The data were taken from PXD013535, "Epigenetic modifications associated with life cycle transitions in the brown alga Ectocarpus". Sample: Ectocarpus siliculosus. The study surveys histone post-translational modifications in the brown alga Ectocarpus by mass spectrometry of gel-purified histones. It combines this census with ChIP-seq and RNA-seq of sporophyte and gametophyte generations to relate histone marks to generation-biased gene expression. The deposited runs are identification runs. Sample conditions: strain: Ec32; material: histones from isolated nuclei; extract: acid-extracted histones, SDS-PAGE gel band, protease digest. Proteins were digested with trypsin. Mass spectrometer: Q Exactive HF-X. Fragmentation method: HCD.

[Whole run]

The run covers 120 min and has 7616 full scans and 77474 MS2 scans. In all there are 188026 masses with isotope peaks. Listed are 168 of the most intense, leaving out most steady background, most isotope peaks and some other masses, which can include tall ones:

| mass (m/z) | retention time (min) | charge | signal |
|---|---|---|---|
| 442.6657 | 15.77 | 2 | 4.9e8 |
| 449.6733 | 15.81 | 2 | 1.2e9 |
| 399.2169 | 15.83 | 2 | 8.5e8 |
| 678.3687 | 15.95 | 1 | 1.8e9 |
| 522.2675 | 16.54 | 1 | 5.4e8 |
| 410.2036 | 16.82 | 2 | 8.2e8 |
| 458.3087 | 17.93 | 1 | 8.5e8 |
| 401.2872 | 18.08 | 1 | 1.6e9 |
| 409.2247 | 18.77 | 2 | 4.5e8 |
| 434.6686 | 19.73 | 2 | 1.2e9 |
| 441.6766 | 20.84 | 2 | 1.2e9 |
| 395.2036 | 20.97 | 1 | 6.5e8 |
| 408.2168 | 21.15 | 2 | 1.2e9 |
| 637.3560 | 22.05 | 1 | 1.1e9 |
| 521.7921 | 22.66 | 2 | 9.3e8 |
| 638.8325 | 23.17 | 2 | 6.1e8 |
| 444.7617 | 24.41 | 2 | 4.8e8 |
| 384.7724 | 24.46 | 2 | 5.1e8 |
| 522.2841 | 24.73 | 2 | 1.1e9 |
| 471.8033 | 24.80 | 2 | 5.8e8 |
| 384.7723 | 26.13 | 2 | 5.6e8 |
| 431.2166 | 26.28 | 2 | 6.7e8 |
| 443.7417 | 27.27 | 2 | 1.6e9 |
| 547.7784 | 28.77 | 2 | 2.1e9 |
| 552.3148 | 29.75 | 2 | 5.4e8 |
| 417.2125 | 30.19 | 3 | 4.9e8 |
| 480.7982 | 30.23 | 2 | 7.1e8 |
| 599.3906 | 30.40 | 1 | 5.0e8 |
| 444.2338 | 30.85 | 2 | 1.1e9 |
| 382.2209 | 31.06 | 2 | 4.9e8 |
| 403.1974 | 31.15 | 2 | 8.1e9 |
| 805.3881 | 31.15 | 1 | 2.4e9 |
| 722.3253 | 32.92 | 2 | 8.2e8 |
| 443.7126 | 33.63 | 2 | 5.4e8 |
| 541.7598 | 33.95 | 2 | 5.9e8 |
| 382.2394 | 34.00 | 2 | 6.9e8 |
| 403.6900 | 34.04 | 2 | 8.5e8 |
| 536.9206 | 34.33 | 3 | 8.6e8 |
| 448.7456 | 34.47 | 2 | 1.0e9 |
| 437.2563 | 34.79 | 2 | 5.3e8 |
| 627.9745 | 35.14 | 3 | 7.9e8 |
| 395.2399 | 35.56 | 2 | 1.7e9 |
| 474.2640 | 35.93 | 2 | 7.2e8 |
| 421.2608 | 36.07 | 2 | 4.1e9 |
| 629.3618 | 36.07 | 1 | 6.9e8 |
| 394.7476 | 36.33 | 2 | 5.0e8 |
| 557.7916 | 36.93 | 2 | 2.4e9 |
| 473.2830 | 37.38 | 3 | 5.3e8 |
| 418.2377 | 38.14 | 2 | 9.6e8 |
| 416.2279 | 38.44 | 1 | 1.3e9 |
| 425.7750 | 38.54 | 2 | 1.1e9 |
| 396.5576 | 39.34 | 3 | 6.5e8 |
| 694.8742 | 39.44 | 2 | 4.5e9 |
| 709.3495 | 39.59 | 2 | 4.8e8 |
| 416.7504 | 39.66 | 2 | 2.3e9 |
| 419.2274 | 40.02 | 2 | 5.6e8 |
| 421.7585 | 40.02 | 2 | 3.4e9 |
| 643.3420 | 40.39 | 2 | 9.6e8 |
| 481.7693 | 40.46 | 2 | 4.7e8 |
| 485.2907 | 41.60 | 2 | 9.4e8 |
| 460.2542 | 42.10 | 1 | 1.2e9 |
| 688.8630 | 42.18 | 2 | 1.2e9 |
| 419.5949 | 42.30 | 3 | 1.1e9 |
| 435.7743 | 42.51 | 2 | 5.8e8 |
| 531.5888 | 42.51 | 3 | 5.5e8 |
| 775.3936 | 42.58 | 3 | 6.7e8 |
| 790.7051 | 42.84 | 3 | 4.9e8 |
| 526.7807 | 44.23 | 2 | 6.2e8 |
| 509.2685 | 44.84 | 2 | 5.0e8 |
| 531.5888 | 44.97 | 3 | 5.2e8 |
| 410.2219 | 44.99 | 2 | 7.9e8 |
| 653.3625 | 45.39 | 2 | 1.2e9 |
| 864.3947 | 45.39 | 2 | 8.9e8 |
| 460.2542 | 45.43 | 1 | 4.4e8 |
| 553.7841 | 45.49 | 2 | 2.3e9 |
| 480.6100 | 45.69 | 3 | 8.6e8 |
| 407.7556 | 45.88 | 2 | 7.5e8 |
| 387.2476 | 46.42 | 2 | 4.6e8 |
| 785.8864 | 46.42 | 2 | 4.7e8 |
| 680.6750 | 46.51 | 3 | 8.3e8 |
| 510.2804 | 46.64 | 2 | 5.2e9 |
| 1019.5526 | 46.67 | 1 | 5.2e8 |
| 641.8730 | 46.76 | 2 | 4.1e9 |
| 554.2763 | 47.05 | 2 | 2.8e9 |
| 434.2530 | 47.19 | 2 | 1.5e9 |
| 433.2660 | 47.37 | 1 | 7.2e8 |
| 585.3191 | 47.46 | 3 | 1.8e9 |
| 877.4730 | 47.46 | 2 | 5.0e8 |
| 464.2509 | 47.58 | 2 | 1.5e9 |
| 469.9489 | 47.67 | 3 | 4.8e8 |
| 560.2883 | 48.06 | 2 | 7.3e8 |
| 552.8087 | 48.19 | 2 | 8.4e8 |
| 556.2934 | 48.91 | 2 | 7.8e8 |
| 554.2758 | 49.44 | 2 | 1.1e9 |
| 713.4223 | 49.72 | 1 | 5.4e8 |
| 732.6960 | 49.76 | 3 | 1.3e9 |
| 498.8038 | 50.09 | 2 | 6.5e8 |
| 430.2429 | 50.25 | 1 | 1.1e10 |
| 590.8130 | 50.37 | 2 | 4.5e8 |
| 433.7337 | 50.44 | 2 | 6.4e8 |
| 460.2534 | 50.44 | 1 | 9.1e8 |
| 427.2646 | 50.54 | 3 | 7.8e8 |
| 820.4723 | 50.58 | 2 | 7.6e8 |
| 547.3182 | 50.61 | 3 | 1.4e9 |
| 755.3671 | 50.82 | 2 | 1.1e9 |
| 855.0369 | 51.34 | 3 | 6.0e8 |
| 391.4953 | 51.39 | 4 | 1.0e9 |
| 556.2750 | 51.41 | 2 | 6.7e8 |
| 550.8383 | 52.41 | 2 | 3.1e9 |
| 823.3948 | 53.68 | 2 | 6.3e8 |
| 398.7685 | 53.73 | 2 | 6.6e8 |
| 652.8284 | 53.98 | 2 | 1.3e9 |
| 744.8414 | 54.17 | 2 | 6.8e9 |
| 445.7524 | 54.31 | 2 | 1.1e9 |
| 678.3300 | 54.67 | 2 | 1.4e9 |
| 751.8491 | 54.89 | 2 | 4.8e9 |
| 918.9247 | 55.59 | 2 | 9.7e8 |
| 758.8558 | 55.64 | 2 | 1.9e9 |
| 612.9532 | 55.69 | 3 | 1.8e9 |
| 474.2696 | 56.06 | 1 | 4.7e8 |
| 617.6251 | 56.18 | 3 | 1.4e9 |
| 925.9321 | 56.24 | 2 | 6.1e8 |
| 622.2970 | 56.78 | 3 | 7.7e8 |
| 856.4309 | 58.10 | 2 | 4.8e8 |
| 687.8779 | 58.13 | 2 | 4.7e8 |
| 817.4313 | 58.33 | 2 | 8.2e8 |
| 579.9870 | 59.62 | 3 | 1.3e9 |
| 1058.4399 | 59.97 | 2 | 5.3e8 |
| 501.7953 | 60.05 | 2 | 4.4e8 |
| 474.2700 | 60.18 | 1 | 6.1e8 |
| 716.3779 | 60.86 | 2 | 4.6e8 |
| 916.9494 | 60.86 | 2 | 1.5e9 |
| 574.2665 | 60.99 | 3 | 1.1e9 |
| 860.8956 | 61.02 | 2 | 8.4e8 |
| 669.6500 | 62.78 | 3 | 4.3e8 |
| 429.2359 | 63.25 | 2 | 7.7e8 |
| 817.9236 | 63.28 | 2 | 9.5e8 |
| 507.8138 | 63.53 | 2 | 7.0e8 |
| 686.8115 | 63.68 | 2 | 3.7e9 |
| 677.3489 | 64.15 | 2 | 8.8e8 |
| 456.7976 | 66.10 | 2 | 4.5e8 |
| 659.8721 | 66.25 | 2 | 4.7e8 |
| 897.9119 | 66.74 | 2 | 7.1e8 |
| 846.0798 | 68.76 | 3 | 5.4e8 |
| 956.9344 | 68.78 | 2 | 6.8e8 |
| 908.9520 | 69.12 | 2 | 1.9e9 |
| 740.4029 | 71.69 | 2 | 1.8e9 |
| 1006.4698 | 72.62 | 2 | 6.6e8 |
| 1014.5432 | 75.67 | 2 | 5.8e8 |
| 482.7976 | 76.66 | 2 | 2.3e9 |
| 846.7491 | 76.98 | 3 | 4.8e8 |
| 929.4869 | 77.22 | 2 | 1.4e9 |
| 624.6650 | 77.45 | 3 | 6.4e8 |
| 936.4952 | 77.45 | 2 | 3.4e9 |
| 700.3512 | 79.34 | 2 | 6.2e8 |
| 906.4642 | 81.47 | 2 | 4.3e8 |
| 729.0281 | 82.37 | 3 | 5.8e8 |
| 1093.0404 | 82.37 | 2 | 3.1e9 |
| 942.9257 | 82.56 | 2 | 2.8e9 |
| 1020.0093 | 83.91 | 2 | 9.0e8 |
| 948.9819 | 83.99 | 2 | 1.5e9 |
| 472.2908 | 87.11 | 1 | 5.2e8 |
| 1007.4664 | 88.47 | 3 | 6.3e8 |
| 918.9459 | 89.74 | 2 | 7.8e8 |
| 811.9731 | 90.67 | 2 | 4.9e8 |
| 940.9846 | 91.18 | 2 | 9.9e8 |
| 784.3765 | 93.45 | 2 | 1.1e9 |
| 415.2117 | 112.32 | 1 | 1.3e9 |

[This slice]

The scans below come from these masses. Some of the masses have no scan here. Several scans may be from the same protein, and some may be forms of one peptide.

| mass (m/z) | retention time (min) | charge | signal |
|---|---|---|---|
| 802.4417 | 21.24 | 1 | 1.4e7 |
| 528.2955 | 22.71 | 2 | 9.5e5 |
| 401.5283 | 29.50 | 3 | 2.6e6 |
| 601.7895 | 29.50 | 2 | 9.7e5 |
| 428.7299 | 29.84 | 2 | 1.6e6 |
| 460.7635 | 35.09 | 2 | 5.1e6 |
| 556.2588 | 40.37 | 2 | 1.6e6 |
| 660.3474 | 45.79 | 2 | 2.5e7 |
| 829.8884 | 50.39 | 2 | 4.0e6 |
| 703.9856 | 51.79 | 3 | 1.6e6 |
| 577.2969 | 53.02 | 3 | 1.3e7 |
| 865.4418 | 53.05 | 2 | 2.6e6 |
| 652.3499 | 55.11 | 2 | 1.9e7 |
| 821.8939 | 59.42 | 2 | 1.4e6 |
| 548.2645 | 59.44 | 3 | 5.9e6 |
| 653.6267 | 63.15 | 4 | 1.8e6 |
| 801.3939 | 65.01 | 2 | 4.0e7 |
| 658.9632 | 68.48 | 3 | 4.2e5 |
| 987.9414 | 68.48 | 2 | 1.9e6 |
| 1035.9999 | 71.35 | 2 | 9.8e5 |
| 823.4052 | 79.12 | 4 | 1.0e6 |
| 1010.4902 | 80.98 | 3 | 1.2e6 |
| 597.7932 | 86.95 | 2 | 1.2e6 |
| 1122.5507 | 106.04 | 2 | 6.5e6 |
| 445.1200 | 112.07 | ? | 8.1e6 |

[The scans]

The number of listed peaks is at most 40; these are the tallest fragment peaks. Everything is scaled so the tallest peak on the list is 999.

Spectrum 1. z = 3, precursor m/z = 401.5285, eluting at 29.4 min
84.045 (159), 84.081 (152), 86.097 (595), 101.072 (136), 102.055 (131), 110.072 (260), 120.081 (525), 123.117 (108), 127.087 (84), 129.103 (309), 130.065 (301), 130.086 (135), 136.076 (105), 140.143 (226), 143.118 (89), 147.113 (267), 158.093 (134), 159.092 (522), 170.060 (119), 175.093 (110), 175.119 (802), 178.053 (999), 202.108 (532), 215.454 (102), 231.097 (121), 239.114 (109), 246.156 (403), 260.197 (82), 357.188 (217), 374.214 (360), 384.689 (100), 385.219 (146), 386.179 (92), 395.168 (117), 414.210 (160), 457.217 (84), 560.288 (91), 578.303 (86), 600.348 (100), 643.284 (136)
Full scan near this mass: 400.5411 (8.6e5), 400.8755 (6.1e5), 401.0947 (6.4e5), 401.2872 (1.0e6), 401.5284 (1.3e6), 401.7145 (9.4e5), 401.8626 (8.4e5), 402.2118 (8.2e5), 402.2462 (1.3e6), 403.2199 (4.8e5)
Peak identities: y1+ +R at 175.119, y2+ +A at 246.156, y3+ +Q at 374.214, y4+ +W at 560.288, b3+ +FTH at 386.179, b4+ +A at 457.217, b6+ +AD at 643.284, y1-NH3+ at 158.093, y3-NH3+ at 357.188, internal HAAD at 395.168, imm(Q-NH3) at 84.045, imm(Q) at 101.072, imm(H) at 110.072, imm(F) at 120.081, imm(W) at 159.092
First choice: FTHAADWQAR (confidence 99%)
From: Mercuric reductase (Esi_0006_0185, D8LQL6)

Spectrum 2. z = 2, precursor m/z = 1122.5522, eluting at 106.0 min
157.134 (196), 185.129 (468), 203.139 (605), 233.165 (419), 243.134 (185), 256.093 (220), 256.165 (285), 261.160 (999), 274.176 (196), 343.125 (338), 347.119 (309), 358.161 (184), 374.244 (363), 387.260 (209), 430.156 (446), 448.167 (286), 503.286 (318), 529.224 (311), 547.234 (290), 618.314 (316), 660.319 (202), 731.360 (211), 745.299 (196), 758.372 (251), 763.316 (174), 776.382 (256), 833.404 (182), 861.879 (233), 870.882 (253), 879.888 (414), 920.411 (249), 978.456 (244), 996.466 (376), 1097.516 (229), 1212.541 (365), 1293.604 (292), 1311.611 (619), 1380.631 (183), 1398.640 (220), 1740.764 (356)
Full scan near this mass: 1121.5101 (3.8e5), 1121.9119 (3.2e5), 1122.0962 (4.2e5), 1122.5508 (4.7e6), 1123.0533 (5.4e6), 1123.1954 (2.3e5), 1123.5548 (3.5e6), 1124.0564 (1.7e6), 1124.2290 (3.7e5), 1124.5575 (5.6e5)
Peak identities: y2+ +AL at 203.139, y3+ +A at 274.176, y4+ +L at 387.260, b2+ +LF at 261.160, b3+ +L at 374.244, b4+ +E at 503.286, b5+ +D at 618.314, b7+ +GT at 776.382, b8+ +G at 833.404, b9+ +Y at 996.466, b10+ +T at 1097.516, b11+ +D at 1212.541, b12+ +V at 1311.611, b13+ +S at 1398.640, y2-H2O+ at 185.129, y3-H2O+ at 256.165, b7-H2O+ at 758.372, b9-H2O+ at 978.456, b12-H2O+ at 1293.604, b13-H2O+ at 1380.631, b17-H2O+ at 1740.764, a2+ at 233.165, internal LE at 243.134, internal SSGD at 347.119, internal LED at 358.161
First choice: LFLEDGTGYTDVSSGDTVLAAL (confidence 99%)
From: Peroxyredoxin (PRX5, D8LG20)

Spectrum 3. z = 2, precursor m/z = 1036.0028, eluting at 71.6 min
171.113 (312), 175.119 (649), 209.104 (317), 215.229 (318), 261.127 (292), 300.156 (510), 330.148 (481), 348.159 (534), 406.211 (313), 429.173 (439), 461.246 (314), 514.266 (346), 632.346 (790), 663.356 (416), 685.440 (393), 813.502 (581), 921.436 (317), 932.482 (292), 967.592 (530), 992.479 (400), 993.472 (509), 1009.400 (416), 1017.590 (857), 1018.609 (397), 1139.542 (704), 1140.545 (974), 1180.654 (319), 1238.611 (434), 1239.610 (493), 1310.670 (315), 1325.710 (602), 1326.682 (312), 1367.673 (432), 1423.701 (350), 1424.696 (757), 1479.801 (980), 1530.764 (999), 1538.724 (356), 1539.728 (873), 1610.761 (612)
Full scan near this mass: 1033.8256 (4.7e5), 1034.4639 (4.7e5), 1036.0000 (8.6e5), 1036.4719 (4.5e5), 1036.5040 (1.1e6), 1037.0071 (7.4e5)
Peak identities: y3+ +C[Carbamidomethyl]VK at 406.211, y6+ +SGL at 663.356, y8+ +EE at 921.436, y9+ +A at 992.479, y10+ +F at 1139.542, y11+ +V at 1238.611, y14+ +GGA at 1423.701, y15+ +D at 1538.724, b3+ +VTM[Oxidation] at 348.159, b4+ +L at 461.246, b3-H2O+ at 330.148, b5-H2O+ at 514.266, internal LAD at 300.156, y10+ M+1 at 1140.545, y11+ M+1 at 1239.610, y14+ M+1 at 1424.696, y15+ M+1 at 1539.728
First choice: VTM[Oxidation]LADGGAVFAEESGLC[Carbamidomethyl]VK as its M+1 isotope (confidence 99%)
From: Peroxyredoxin (PRX5, D8LG20)

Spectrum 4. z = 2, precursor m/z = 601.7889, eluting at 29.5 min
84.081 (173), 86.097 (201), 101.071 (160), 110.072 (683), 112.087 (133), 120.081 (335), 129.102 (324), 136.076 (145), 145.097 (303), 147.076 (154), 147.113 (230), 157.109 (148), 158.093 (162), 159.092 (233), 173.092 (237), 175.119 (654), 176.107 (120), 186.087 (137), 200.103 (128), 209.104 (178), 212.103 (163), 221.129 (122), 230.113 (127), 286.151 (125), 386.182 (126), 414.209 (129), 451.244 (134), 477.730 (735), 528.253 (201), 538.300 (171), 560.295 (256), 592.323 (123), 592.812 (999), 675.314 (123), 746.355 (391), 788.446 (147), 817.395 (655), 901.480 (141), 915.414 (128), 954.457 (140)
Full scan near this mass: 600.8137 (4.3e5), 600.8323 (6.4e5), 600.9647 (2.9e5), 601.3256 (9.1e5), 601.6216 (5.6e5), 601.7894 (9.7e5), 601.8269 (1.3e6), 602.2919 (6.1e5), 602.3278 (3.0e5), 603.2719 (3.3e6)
Same neutral mass as scan 1, at another charge and at about the same time. Shared peaks include that scan's b3+, y1+ and y4+.
Peak identities: y1+ +R at 175.119, y4+ +WQA at 560.295, y5+ +D at 675.314, y6+ +A at 746.355, y7+ +A at 817.395, y8+ +H at 954.457, y8++ at 477.730, b3+ +FTH at 386.182, b5+ +AA at 528.253, y1-H2O+ at 157.109, y1-NH3+ at 158.093, a2+ at 221.129, internal QA at 200.103, internal HA at 209.104, imm(Q) at 101.071, imm(H) at 110.072, imm(R-NH3) at 112.087, imm(F) at 120.081, imm(W) at 159.092
First choice: FTHAADWQAR (confidence 99%)
From: Mercuric reductase (Esi_0006_0185, D8LQL6)

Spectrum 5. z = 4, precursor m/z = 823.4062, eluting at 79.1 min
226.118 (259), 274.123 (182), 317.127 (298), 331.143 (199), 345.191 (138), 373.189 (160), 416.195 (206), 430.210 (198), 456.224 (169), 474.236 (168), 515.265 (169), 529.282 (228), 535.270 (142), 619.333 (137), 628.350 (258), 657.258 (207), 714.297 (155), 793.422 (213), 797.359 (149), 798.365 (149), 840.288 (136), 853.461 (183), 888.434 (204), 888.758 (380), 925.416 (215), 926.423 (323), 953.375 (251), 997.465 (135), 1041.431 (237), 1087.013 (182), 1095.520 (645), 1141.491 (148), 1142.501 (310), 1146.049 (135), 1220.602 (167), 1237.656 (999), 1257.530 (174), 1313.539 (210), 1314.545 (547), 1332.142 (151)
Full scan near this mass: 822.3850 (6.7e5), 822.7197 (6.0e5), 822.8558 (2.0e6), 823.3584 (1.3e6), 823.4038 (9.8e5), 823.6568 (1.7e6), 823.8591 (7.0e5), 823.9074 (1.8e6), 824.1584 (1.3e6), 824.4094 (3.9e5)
Peak identities: y7+ at 793.422, y11+ at 1237.656, y11++ at 619.333, y19++ at 1095.520, y20++ +T at 1146.049, y24++ at 1332.142, y24+++ at 888.434, b5+ at 529.282, b6+ +V at 628.350, b9+ +PGA at 853.461, y19-NH3++ at 1087.013, internal PGA at 226.118, internal C[Carbamidomethyl]GV at 317.127, internal IC[Carbamidomethyl]G at 331.143, internal VIC[Carbamidomethyl] at 373.189, internal VIC[Carbamidomethyl]G at 430.210, internal PGAFT at 474.236
First choice: VVIC[Carbamidomethyl]GVPGAFTPTC[Carbamidomethyl]DDNHLPSFIANADKFK (confidence 60%)
From: Peroxyredoxin (PRX5, D8LG20), if the peptide is right

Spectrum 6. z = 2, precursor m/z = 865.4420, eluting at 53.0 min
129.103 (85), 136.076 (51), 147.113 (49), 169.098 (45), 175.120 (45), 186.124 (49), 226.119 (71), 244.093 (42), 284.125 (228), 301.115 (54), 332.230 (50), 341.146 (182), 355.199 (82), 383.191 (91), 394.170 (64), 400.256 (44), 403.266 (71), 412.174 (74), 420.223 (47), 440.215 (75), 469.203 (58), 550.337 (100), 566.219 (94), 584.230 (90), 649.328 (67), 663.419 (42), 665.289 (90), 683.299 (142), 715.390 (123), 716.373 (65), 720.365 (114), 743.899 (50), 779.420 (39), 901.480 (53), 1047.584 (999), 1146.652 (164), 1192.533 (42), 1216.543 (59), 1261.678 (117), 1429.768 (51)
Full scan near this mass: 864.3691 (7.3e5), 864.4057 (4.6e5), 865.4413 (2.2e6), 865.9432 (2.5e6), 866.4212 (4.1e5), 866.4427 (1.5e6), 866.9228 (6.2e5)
Peak identities: y1+ +K at 147.113, y3+ +GK at 332.230, y4+ +A at 403.266, y5+ +F at 550.337, y6+ +I at 663.419, y10+ at 1047.584, y11+ +V at 1146.652, y12+ +D at 1261.678, y14+ +PA at 1429.768, y14++ at 715.390, y15++ +G at 743.899, y16++ +A at 779.420, b3+ +GDA at 244.093, b4+ +G at 301.115, b6+ +PA at 469.203, b7+ +D at 584.230, b8+ +V at 683.299, y1-H2O+ at 129.103, b7-H2O+ at 566.219, b8-H2O+ at 665.289, internal PA at 169.098, internal GK at 186.124, internal AGP at 226.119, internal PAD at 284.125, internal DAGP at 341.146, internal VPAS at 355.199, internal PADV at 383.191
First choice: GDAGPADVPASEIFAGKK (confidence 99%)
From: Peroxyredoxin (PRX5, D8LG20)

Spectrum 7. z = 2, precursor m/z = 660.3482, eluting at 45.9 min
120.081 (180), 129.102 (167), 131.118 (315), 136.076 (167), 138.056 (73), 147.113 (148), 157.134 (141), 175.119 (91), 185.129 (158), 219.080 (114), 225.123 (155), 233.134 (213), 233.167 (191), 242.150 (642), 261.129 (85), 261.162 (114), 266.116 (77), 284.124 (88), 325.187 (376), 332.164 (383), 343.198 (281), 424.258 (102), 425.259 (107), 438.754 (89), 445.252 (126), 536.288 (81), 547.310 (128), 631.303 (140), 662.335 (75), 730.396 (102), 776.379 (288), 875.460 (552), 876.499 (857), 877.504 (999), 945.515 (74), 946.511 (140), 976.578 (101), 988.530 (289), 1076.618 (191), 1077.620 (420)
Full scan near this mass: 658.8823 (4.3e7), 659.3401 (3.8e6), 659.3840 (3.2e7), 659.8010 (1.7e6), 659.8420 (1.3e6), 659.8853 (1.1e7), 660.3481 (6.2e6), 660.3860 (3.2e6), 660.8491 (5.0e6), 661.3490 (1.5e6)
Peak identities: y1+ +K at 147.113, y5+ at 547.310, y6+ +D at 662.335, y7+ +N at 776.379, y9+ +IV at 988.530, b2+ +LA at 185.129, b3+ +M[Oxidation] at 332.164, b4+ +I at 445.252, y1-H2O+ at 129.102, a2+ at 157.134
First choice: LAM[Oxidation]IVNDGTIEK (confidence 99%)
From: Peroxyredoxin (PRX5, D8LG20)

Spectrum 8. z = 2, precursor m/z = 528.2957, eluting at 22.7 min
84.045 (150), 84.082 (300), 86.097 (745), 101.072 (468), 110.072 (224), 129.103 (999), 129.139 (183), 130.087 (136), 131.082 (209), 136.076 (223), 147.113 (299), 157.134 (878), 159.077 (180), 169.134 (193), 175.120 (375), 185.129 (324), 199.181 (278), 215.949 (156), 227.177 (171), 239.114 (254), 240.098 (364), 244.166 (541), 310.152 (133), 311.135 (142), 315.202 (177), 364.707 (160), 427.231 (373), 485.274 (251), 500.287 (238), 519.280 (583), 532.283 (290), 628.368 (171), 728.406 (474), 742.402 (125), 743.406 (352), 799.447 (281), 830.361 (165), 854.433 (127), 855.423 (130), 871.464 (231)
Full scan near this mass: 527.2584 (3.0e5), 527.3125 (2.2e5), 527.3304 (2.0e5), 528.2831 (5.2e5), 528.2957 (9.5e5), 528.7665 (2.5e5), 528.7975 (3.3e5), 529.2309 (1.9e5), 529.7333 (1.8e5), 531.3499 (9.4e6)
Peak identities: y1+ +K at 147.113, y2+ +P at 244.166, y3+ +A at 315.202, y7+ at 743.406, y8+ +Q at 871.464, b2+ +AL at 185.129, y1-H2O+ at 129.103, y1-NH3+ at 130.087, y8-NH3+ at 854.433, y8-H2O++ at 427.231, a2+ at 157.134, imm(Q-NH3) at 84.045, imm(K-NH3) at 84.082, imm(L/I) at 86.097, imm(Q) at 101.072
First choice: ALQTQQAAPK (confidence 99%)
From: Heat shock protein 40 like protein/ DnaJ domain containing protein (Esi_0566_0003, D7G4G1)

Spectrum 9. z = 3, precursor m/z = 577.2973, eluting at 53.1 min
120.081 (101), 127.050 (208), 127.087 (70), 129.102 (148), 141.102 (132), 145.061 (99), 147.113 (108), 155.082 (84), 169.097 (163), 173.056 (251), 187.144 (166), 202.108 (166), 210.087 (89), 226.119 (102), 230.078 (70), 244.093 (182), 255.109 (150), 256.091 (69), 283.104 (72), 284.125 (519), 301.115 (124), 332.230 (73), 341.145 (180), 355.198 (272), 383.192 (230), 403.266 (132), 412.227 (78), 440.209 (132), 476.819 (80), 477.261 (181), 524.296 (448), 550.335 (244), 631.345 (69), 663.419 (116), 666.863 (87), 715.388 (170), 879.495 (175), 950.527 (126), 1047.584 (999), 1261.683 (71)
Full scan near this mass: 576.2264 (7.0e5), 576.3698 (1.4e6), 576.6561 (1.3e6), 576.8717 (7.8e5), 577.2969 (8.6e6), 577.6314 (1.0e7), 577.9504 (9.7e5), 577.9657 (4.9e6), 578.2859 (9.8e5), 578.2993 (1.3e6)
Same neutral mass as scan 6, at another charge and at about the same time. Shared peaks include scan 6's y1+, y3+, y4+, y5+, y6+, y10+, y12+ and y14++.
Peak identities: y1+ +K at 147.113, y3+ +GK at 332.230, y4+ +A at 403.266, y5+ +F at 550.335, y6+ +I at 663.419, y8+ +SE at 879.495, y9+ +A at 950.527, y10+ +P at 1047.584, y10++ at 524.296, y12+ +DV at 1261.683, y12++ at 631.345, y13++ +A at 666.863, y14++ +P at 715.388, b2+ +GD at 173.056, b3+ +A at 244.093, b4+ +G at 301.115, y1-H2O+ at 129.102, b4-H2O+ at 283.104, a2+ at 145.061, internal GP-CO at 127.087, internal PA-CO at 141.102, internal GP at 155.082, internal PA at 169.097, internal AGP at 226.119, internal PAD at 284.125, internal DAGP at 341.145, internal VPAS at 355.198, internal PADV at 383.192, imm(F) at 120.081
First choice: GDAGPADVPASEIFAGKK (confidence 99%)
From: Peroxyredoxin (PRX5, D8LG20)

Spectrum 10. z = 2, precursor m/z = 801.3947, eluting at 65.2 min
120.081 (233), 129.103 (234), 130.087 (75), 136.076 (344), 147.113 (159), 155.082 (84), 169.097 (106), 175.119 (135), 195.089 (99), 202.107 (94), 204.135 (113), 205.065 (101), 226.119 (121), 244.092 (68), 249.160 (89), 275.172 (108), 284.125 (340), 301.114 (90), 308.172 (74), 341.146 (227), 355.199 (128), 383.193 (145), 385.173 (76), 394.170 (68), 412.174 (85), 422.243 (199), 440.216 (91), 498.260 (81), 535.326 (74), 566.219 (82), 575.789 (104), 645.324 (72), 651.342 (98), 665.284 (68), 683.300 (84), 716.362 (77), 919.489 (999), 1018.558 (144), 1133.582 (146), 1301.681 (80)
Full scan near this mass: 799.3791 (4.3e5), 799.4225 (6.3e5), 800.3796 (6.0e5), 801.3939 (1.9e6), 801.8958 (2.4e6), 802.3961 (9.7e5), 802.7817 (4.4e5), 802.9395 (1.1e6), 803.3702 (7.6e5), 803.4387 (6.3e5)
Against scan 6, the neutral mass is about 128.09 Da lighter. The peaks in common include scan 6's b3+, b4+, b8+ and y1+. Moved by the same mass: scan 6's y3+ to 204.135 (y2+ here), y4+ to 275.172 (y3+ here), y5+ to 422.243 (y4+ here), y6+ to 535.326 (y5+ here), y10+ to 919.489 (y9+ here).
Peak identities: y1+ +K at 147.113, y2+ +G at 204.135, y3+ +A at 275.172, y4+ +F at 422.243, y5+ +I at 535.326, y9+ at 919.489, y10+ +V at 1018.558, y11+ +D at 1133.582, y13+ +PA at 1301.681, y13++ at 651.342, b3+ +GDA at 244.092, b4+ +G at 301.114, b8+ at 683.300, y1-H2O+ at 129.103, y1-NH3+ at 130.087, b7-H2O+ at 566.219, b8-H2O+ at 665.284, internal GP at 155.082, internal PA at 169.097, internal AGP at 226.119, internal PAD at 284.125, internal DAGP at 341.146, internal VPAS at 355.199, internal PADV at 383.193, internal PASE at 385.173, internal PASEI at 498.260, internal PASEIF at 645.324, imm(F) at 120.081
First choice: GDAGPADVPASEIFAGK (confidence 99%)
From: Peroxyredoxin (PRX5, D8LG20)

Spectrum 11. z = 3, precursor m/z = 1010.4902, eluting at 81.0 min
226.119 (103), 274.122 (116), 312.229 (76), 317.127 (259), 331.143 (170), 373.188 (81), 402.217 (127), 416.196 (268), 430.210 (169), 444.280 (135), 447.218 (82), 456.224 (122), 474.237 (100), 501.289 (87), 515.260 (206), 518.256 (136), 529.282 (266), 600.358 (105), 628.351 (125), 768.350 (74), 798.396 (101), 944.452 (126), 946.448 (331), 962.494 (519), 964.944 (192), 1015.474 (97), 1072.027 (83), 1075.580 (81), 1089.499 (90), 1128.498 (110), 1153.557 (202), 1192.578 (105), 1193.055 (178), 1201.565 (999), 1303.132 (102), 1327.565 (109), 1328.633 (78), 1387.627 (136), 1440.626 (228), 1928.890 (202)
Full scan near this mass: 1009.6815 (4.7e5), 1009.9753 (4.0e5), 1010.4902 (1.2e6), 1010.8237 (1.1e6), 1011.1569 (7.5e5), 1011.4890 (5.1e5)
Peak identities: -
First choice: unidentified

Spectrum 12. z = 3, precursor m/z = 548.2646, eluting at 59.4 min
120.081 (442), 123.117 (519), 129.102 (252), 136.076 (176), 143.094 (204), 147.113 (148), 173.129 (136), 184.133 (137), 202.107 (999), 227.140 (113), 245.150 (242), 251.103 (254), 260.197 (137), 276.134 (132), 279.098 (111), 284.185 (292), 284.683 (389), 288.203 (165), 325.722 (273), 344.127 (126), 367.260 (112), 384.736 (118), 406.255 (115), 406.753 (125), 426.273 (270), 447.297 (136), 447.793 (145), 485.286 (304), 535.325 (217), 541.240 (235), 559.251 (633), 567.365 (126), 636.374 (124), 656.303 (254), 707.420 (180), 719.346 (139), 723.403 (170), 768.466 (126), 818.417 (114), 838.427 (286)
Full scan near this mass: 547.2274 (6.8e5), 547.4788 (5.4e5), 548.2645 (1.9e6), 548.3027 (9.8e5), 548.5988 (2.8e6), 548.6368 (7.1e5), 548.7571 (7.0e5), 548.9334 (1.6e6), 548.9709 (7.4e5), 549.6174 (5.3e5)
Peak identities: y1+ +K at 147.113, y2+ +I at 260.197, y4+ +FQ at 535.325, y5+ +T at 636.374, y6+ +S at 723.403, y7+ +D at 838.427, y1-H2O+ at 129.102, b5-H2O+ at 559.251, b6-H2O+ at 656.303, internal PMD at 344.127, imm(F) at 120.081
First choice: EGDKFPMDSTFQIK (confidence 90%)
From: Peroxyredoxin (PRX5, D8LG20)

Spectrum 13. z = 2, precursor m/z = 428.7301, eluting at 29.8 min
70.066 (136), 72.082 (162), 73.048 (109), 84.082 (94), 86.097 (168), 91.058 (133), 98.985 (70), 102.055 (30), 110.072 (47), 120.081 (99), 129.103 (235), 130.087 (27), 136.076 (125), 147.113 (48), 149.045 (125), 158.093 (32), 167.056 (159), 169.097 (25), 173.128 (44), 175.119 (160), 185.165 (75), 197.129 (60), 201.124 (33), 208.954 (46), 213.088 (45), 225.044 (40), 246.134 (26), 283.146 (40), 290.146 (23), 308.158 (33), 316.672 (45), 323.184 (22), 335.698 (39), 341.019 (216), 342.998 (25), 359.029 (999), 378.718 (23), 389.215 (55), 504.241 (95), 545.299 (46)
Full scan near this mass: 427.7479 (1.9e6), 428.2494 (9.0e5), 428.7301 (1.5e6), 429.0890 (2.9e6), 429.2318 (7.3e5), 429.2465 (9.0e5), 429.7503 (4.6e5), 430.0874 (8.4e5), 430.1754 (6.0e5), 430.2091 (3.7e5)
Peak identities: y1+ +R at 175.119, y2+ +D at 290.146, y3+ +V at 389.215, y4+ +D at 504.241, y5++ +K at 316.672, y1-NH3+ at 158.093, y5-NH3++ at 308.158, a2+ at 197.129, imm(V) at 72.082, imm(K-NH3) at 84.082, imm(L/I) at 86.097
First choice: [Gln->pyro-Glu]-QLKDVDR (confidence 90%)
From: Mercuric reductase (Esi_0006_0185, D8LQL6)

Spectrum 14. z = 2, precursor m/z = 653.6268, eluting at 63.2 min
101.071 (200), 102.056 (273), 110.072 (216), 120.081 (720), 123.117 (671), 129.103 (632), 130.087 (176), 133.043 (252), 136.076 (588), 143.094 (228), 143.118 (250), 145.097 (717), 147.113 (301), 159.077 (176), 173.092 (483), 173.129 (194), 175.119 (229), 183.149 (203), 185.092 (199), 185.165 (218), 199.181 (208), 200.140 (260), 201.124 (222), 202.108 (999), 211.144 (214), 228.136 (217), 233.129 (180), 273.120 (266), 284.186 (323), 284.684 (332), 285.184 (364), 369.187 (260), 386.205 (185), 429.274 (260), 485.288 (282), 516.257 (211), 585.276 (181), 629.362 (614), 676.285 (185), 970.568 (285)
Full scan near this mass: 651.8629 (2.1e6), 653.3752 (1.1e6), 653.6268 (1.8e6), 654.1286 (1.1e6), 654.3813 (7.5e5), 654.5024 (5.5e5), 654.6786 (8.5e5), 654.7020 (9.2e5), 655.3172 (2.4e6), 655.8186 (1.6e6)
Peak identities: -
First choice: no peptide assigned

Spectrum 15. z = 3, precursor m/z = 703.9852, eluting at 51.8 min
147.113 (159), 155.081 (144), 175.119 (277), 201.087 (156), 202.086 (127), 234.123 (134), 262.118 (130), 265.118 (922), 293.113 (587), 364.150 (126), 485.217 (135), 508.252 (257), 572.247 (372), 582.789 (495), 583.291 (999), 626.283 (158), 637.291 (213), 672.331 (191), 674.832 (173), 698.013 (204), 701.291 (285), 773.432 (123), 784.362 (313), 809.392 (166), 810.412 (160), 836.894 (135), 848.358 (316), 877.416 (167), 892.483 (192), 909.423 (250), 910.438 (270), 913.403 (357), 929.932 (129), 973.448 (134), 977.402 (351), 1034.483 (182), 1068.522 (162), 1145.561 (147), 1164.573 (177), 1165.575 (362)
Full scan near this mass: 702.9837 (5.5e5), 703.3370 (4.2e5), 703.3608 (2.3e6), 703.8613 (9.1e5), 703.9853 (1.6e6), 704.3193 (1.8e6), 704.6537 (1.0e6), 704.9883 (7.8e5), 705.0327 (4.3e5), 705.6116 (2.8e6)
Peak identities: y1+ +R at 175.119, y3+ +YM[Oxidation] at 485.217, y4+ +S at 572.247, y5+ +E at 701.291, y6+ +F at 848.358, y7+ +E at 977.402, y15++ at 909.423, b2+ +YE at 293.113, b3+ +A at 364.150, b9+ at 1034.483, y4-CH4SO+ at 508.252, y5-CH4SO+ at 637.291, y6-CH4SO+ at 784.362, y7-CH4SO+ at 913.403, a2+ at 265.118
First choice: YEAELKENGVEFESYM[Oxidation]R (confidence 99%)
From: Mercuric reductase (Esi_0006_0185, D8LQL6)

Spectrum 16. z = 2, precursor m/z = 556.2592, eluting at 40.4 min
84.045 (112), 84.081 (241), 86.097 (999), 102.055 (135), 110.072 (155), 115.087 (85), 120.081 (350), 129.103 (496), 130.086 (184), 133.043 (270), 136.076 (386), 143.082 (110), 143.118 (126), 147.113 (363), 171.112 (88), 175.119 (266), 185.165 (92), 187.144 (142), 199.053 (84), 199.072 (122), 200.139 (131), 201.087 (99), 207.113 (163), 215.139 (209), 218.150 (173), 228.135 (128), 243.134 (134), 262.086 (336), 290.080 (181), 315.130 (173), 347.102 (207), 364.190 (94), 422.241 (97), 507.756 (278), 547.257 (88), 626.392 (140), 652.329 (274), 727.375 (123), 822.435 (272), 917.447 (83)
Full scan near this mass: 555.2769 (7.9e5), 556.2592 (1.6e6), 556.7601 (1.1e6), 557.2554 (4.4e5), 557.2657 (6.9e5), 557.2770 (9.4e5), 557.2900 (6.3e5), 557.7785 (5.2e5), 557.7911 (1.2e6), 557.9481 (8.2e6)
Peak identities: y1+ +K at 147.113, y2+ +A at 218.150, y4+ +GF at 422.241, y6+ +TE at 652.329, y8+ +GI at 822.435, b2+ +C[Carbamidomethyl]E at 290.080, b3+ +G at 347.102, y1-H2O+ at 129.103, y1-NH3+ at 130.086, y2-H2O+ at 200.139, a1+ at 133.043, a2+ at 262.086, prec-H2O++ at 547.257, internal GI-CO at 143.118, internal GI at 171.112, internal IT-CO at 187.144, internal IT at 215.139, imm(E-H2O) at 84.045, imm(K-NH3) at 84.081, imm(L/I) at 86.097, imm(E) at 102.055, imm(F) at 120.081
First choice: C[Carbamidomethyl]EGITEGFAK (confidence 99%)
From: Mercuric reductase (Esi_0006_0185, D8LQL6)

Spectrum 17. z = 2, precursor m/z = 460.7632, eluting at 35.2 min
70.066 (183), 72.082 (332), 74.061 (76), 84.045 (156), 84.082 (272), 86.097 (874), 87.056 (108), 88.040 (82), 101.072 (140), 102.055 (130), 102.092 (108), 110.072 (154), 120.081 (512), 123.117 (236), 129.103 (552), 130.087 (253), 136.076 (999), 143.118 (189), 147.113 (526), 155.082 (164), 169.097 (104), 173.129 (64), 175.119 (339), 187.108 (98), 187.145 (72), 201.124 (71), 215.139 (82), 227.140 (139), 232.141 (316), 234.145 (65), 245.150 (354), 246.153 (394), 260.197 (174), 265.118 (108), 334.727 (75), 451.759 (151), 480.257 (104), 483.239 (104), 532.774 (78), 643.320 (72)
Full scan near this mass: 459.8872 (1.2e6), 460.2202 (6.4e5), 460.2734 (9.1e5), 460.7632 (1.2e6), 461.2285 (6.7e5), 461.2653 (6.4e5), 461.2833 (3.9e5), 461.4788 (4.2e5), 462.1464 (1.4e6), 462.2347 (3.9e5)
Peak identities: y1+ +K at 147.113, y2+ +I at 260.197, y1-H2O+ at 129.103, y1-NH3+ at 130.087, b5-H2O+ at 480.257, b6-H2O+ at 643.320, a1+ at 101.072, prec-H2O++ at 451.759, imm(Q-NH3) at 84.045, imm(K-NH3) at 84.082, imm(L/I) at 86.097, imm(N) at 87.056, imm(Y) at 136.076
First choice: QAANLYIK (confidence 70%); else QQAGLYIK (confidence 20%)
The fragments do not clearly separate these candidates.
From: Mercuric reductase (Esi_0006_0185, D8LQL6), if the peptide is right

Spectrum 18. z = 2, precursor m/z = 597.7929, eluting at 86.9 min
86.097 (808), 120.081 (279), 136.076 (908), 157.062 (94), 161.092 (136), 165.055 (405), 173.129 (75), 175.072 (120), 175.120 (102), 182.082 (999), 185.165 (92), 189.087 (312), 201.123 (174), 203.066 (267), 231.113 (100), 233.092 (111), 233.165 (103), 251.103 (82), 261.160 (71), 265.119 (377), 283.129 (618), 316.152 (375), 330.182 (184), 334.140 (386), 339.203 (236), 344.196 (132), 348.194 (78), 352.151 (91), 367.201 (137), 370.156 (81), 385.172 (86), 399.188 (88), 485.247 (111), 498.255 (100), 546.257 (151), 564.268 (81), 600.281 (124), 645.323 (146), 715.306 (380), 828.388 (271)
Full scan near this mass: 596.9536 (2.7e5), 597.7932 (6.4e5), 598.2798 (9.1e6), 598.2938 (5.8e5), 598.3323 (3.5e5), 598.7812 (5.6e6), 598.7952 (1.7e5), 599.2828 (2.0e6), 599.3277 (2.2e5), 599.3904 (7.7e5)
Peak identities: y1+ +R at 175.120, y3+ +YF at 485.247, y4+ +D at 600.281, y5+ +D at 715.306, y6+ +I at 828.388, b4+ at 367.201, b3-NH3+ at 251.103, a4+ at 339.203, imm(L/I) at 86.097, imm(F) at 120.081, imm(Y) at 136.076
First choice: [Gln->pyro-Glu]-QGVVIDDYFR (confidence 99%)
From: Mercuric reductase (Esi_0006_0185, D8LQL6)

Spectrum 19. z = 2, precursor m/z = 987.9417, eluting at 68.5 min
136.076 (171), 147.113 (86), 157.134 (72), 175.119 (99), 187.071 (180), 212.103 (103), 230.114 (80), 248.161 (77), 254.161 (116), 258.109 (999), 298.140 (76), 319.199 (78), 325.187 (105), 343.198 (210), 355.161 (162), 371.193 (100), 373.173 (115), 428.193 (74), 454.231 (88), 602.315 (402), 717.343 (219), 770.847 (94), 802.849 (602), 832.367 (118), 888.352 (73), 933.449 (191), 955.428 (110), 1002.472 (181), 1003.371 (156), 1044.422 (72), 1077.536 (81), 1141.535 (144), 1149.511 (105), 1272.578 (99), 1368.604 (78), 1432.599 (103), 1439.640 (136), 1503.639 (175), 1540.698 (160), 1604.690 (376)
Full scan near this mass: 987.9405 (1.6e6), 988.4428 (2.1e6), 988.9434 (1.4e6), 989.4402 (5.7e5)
Peak identities: y1+ +R at 175.119, y8+ at 955.428, y10+ +SV at 1141.535, y11+ +M at 1272.578, y12+ +C[Carbamidomethyl] at 1432.599, y13+ +A at 1503.639, b4+ at 373.173, y10-CH4SO+ at 1077.536, y12-CH4SO+ at 1368.604, y13-CH4SO+ at 1439.640, b4-H2O+ at 355.161, b5-H2O+ at 454.231
First choice: GVDTVAC[Carbamidomethyl]MSVNDAFVM[Oxidation]SR (confidence 90%)
From: Peroxyredoxin (PRX5, D8LG20)

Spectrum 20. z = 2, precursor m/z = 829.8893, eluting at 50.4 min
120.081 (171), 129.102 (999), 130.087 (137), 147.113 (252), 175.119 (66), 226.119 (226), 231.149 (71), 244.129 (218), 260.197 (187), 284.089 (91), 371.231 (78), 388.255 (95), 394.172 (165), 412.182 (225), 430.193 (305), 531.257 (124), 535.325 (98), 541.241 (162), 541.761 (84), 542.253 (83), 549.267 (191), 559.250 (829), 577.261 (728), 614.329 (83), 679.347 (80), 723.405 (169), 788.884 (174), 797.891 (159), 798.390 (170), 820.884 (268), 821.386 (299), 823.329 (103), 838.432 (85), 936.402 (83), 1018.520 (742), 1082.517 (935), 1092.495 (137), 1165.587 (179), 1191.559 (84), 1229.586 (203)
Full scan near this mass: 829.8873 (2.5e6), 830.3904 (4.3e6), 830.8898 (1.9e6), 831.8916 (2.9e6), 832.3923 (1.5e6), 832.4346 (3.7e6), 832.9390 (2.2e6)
Against scan 12, this peptide measures about 15.99 Da heavier. Shared peaks include scan 12's y1+, y2+, y4+, y6+ and y7+.
Peak identities: y1+ +K at 147.113, y2+ +I at 260.197, y3+ +Q at 388.255, y4+ +F at 535.325, y6+ +ST at 723.405, y7+ +D at 838.432, y9+ +PM[Oxidation] at 1082.517, y9++ at 541.761, y10+ +F at 1229.586, y11++ +K at 679.347, b4+ at 430.193, b5+ +F at 577.261, y1-H2O+ at 129.102, y1-NH3+ at 130.087, y3-NH3+ at 371.231, y9-CH4SO+ at 1018.520, y10-CH4SO+ at 1165.587, b3-H2O+ at 284.089, b4-H2O+ at 412.182, b5-H2O+ at 559.250, a5+ at 549.267, prec-CH4SO++ at 797.891, prec-H2O++ at 820.884, internal DK at 244.129, imm(F) at 120.081, prec-CH4SO++ M+1 at 798.390, prec-H2O++ M+1 at 821.386
First choice: EGDKFPM[Oxidation]DSTFQIK (confidence 99%)
From: Peroxyredoxin (PRX5, D8LG20)

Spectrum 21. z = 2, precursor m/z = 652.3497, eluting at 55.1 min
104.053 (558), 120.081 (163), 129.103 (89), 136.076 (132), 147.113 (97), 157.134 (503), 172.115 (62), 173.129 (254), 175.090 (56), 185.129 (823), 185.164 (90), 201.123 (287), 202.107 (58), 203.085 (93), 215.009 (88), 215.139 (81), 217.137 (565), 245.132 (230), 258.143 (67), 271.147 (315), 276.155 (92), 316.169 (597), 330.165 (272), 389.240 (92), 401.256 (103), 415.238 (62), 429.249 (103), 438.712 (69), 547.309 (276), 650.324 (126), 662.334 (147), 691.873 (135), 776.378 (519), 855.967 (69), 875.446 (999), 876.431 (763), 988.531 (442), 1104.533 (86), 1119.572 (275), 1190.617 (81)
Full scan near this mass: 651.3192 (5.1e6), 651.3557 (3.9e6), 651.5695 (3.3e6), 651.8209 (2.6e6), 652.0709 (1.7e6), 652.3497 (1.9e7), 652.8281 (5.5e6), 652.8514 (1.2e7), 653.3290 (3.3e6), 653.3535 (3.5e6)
Relative to scan 7, the neutral mass is about 16.00 Da lighter. Shared peaks include that scan's b2+, y1+, y5+, y6+, y7+ and y9+. Shifted by that mass: scan 7's b3+ to 316.169, b4+ to 429.249.
Peak identities: y1+ +K at 147.113, y2+ +E at 276.155, y3+ +I at 389.240, y5+ +GT at 547.309, y6+ +D at 662.334, y7+ +N at 776.378, y8+ +V at 875.446, y9+ +I at 988.531, y10+ +M at 1119.572, y11+ +A at 1190.617, b2+ +LA at 185.129, b3+ +M at 316.169, b4+ +I at 429.249, y1-H2O+ at 129.103, y2-H2O+ at 258.143, a2+ at 157.134, a4+ at 401.256, internal AM-CO at 175.090, internal AM at 203.085, internal TI at 215.139, internal MI-CO at 217.137, internal MI at 245.132, internal AMIV at 415.238, imm(M) at 104.053
First choice: LAMIVNDGTIEK (confidence 99%)
From: Peroxyredoxin (PRX5, D8LG20)

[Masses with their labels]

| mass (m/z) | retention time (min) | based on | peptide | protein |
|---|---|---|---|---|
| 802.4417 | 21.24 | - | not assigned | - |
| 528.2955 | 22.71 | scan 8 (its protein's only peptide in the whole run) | ALQTQQAAPK | Heat shock protein 40 like protein/ DnaJ domain containing protein (D7G4G1) (rests on one peptide) |
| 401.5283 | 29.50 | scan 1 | FTHAADWQAR | Mercuric reductase (D8LQL6) |
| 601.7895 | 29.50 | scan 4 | FTHAADWQAR | Mercuric reductase (D8LQL6) |
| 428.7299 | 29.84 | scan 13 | [Gln->pyro-Glu]-QLKDVDR | Mercuric reductase (D8LQL6) |
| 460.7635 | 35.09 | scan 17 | QAANLYIK (uncertain) | Mercuric reductase (D8LQL6), if the peptide is right |
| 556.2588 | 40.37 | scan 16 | C[Carbamidomethyl]EGITEGFAK | Mercuric reductase (D8LQL6) |
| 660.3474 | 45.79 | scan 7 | LAM[Oxidation]IVNDGTIEK | PRX5 |
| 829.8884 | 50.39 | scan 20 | EGDKFPM[Oxidation]DSTFQIK | PRX5 |
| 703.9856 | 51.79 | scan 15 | YEAELKENGVEFESYM[Oxidation]R | Mercuric reductase (D8LQL6) |
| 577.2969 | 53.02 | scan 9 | GDAGPADVPASEIFAGKK | PRX5 |
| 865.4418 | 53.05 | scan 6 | GDAGPADVPASEIFAGKK | PRX5 |
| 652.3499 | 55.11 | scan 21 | LAMIVNDGTIEK | PRX5 |
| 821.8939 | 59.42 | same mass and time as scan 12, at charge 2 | EGDKFPMDSTFQIK | PRX5 |
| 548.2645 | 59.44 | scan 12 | EGDKFPMDSTFQIK | PRX5 |
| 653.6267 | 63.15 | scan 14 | not assigned | - |
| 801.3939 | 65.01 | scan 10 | GDAGPADVPASEIFAGK | PRX5 |
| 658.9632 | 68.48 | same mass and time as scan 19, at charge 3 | GVDTVAC[Carbamidomethyl]MSVNDAFVM[Oxidation]SR | PRX5 |
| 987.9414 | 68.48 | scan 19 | GVDTVAC[Carbamidomethyl]MSVNDAFVM[Oxidation]SR | PRX5 |
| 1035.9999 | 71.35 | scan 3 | VTM[Oxidation]LADGGAVFAEESGLC[Carbamidomethyl]VK as its M+1 isotope | PRX5 |
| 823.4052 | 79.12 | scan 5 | VVIC[Carbamidomethyl]GVPGAFTPTC[Carbamidomethyl]DDNHLPSFIANADKFK (uncertain) | PRX5, if the peptide is right |
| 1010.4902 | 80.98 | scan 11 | not assigned | - |
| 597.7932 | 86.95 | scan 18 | [Gln->pyro-Glu]-QGVVIDDYFR | Mercuric reductase (D8LQL6) |
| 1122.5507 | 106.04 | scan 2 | LFLEDGTGYTDVSSGDTVLAAL | PRX5 |
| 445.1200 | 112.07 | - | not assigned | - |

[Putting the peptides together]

- Scans 1, 4, 13, 15, 16 and 18: 5 peptides of Mercuric reductase (Esi_0006_0185, D8LQL6). These scans cover residues 384-393, 411-420, 455-478 and 481-490 of its 573 residues. Scan 17 may belong here too.
- Scans 2, 3, 6, 7, 9, 10, 12, 19, 20 and 21: 7 peptides of Peroxyredoxin (PRX5, D8LG20). These scans cover residues 49-80, 113-130, 141-160 and 172-205 of its 205 residues. Scan 5 may belong here too.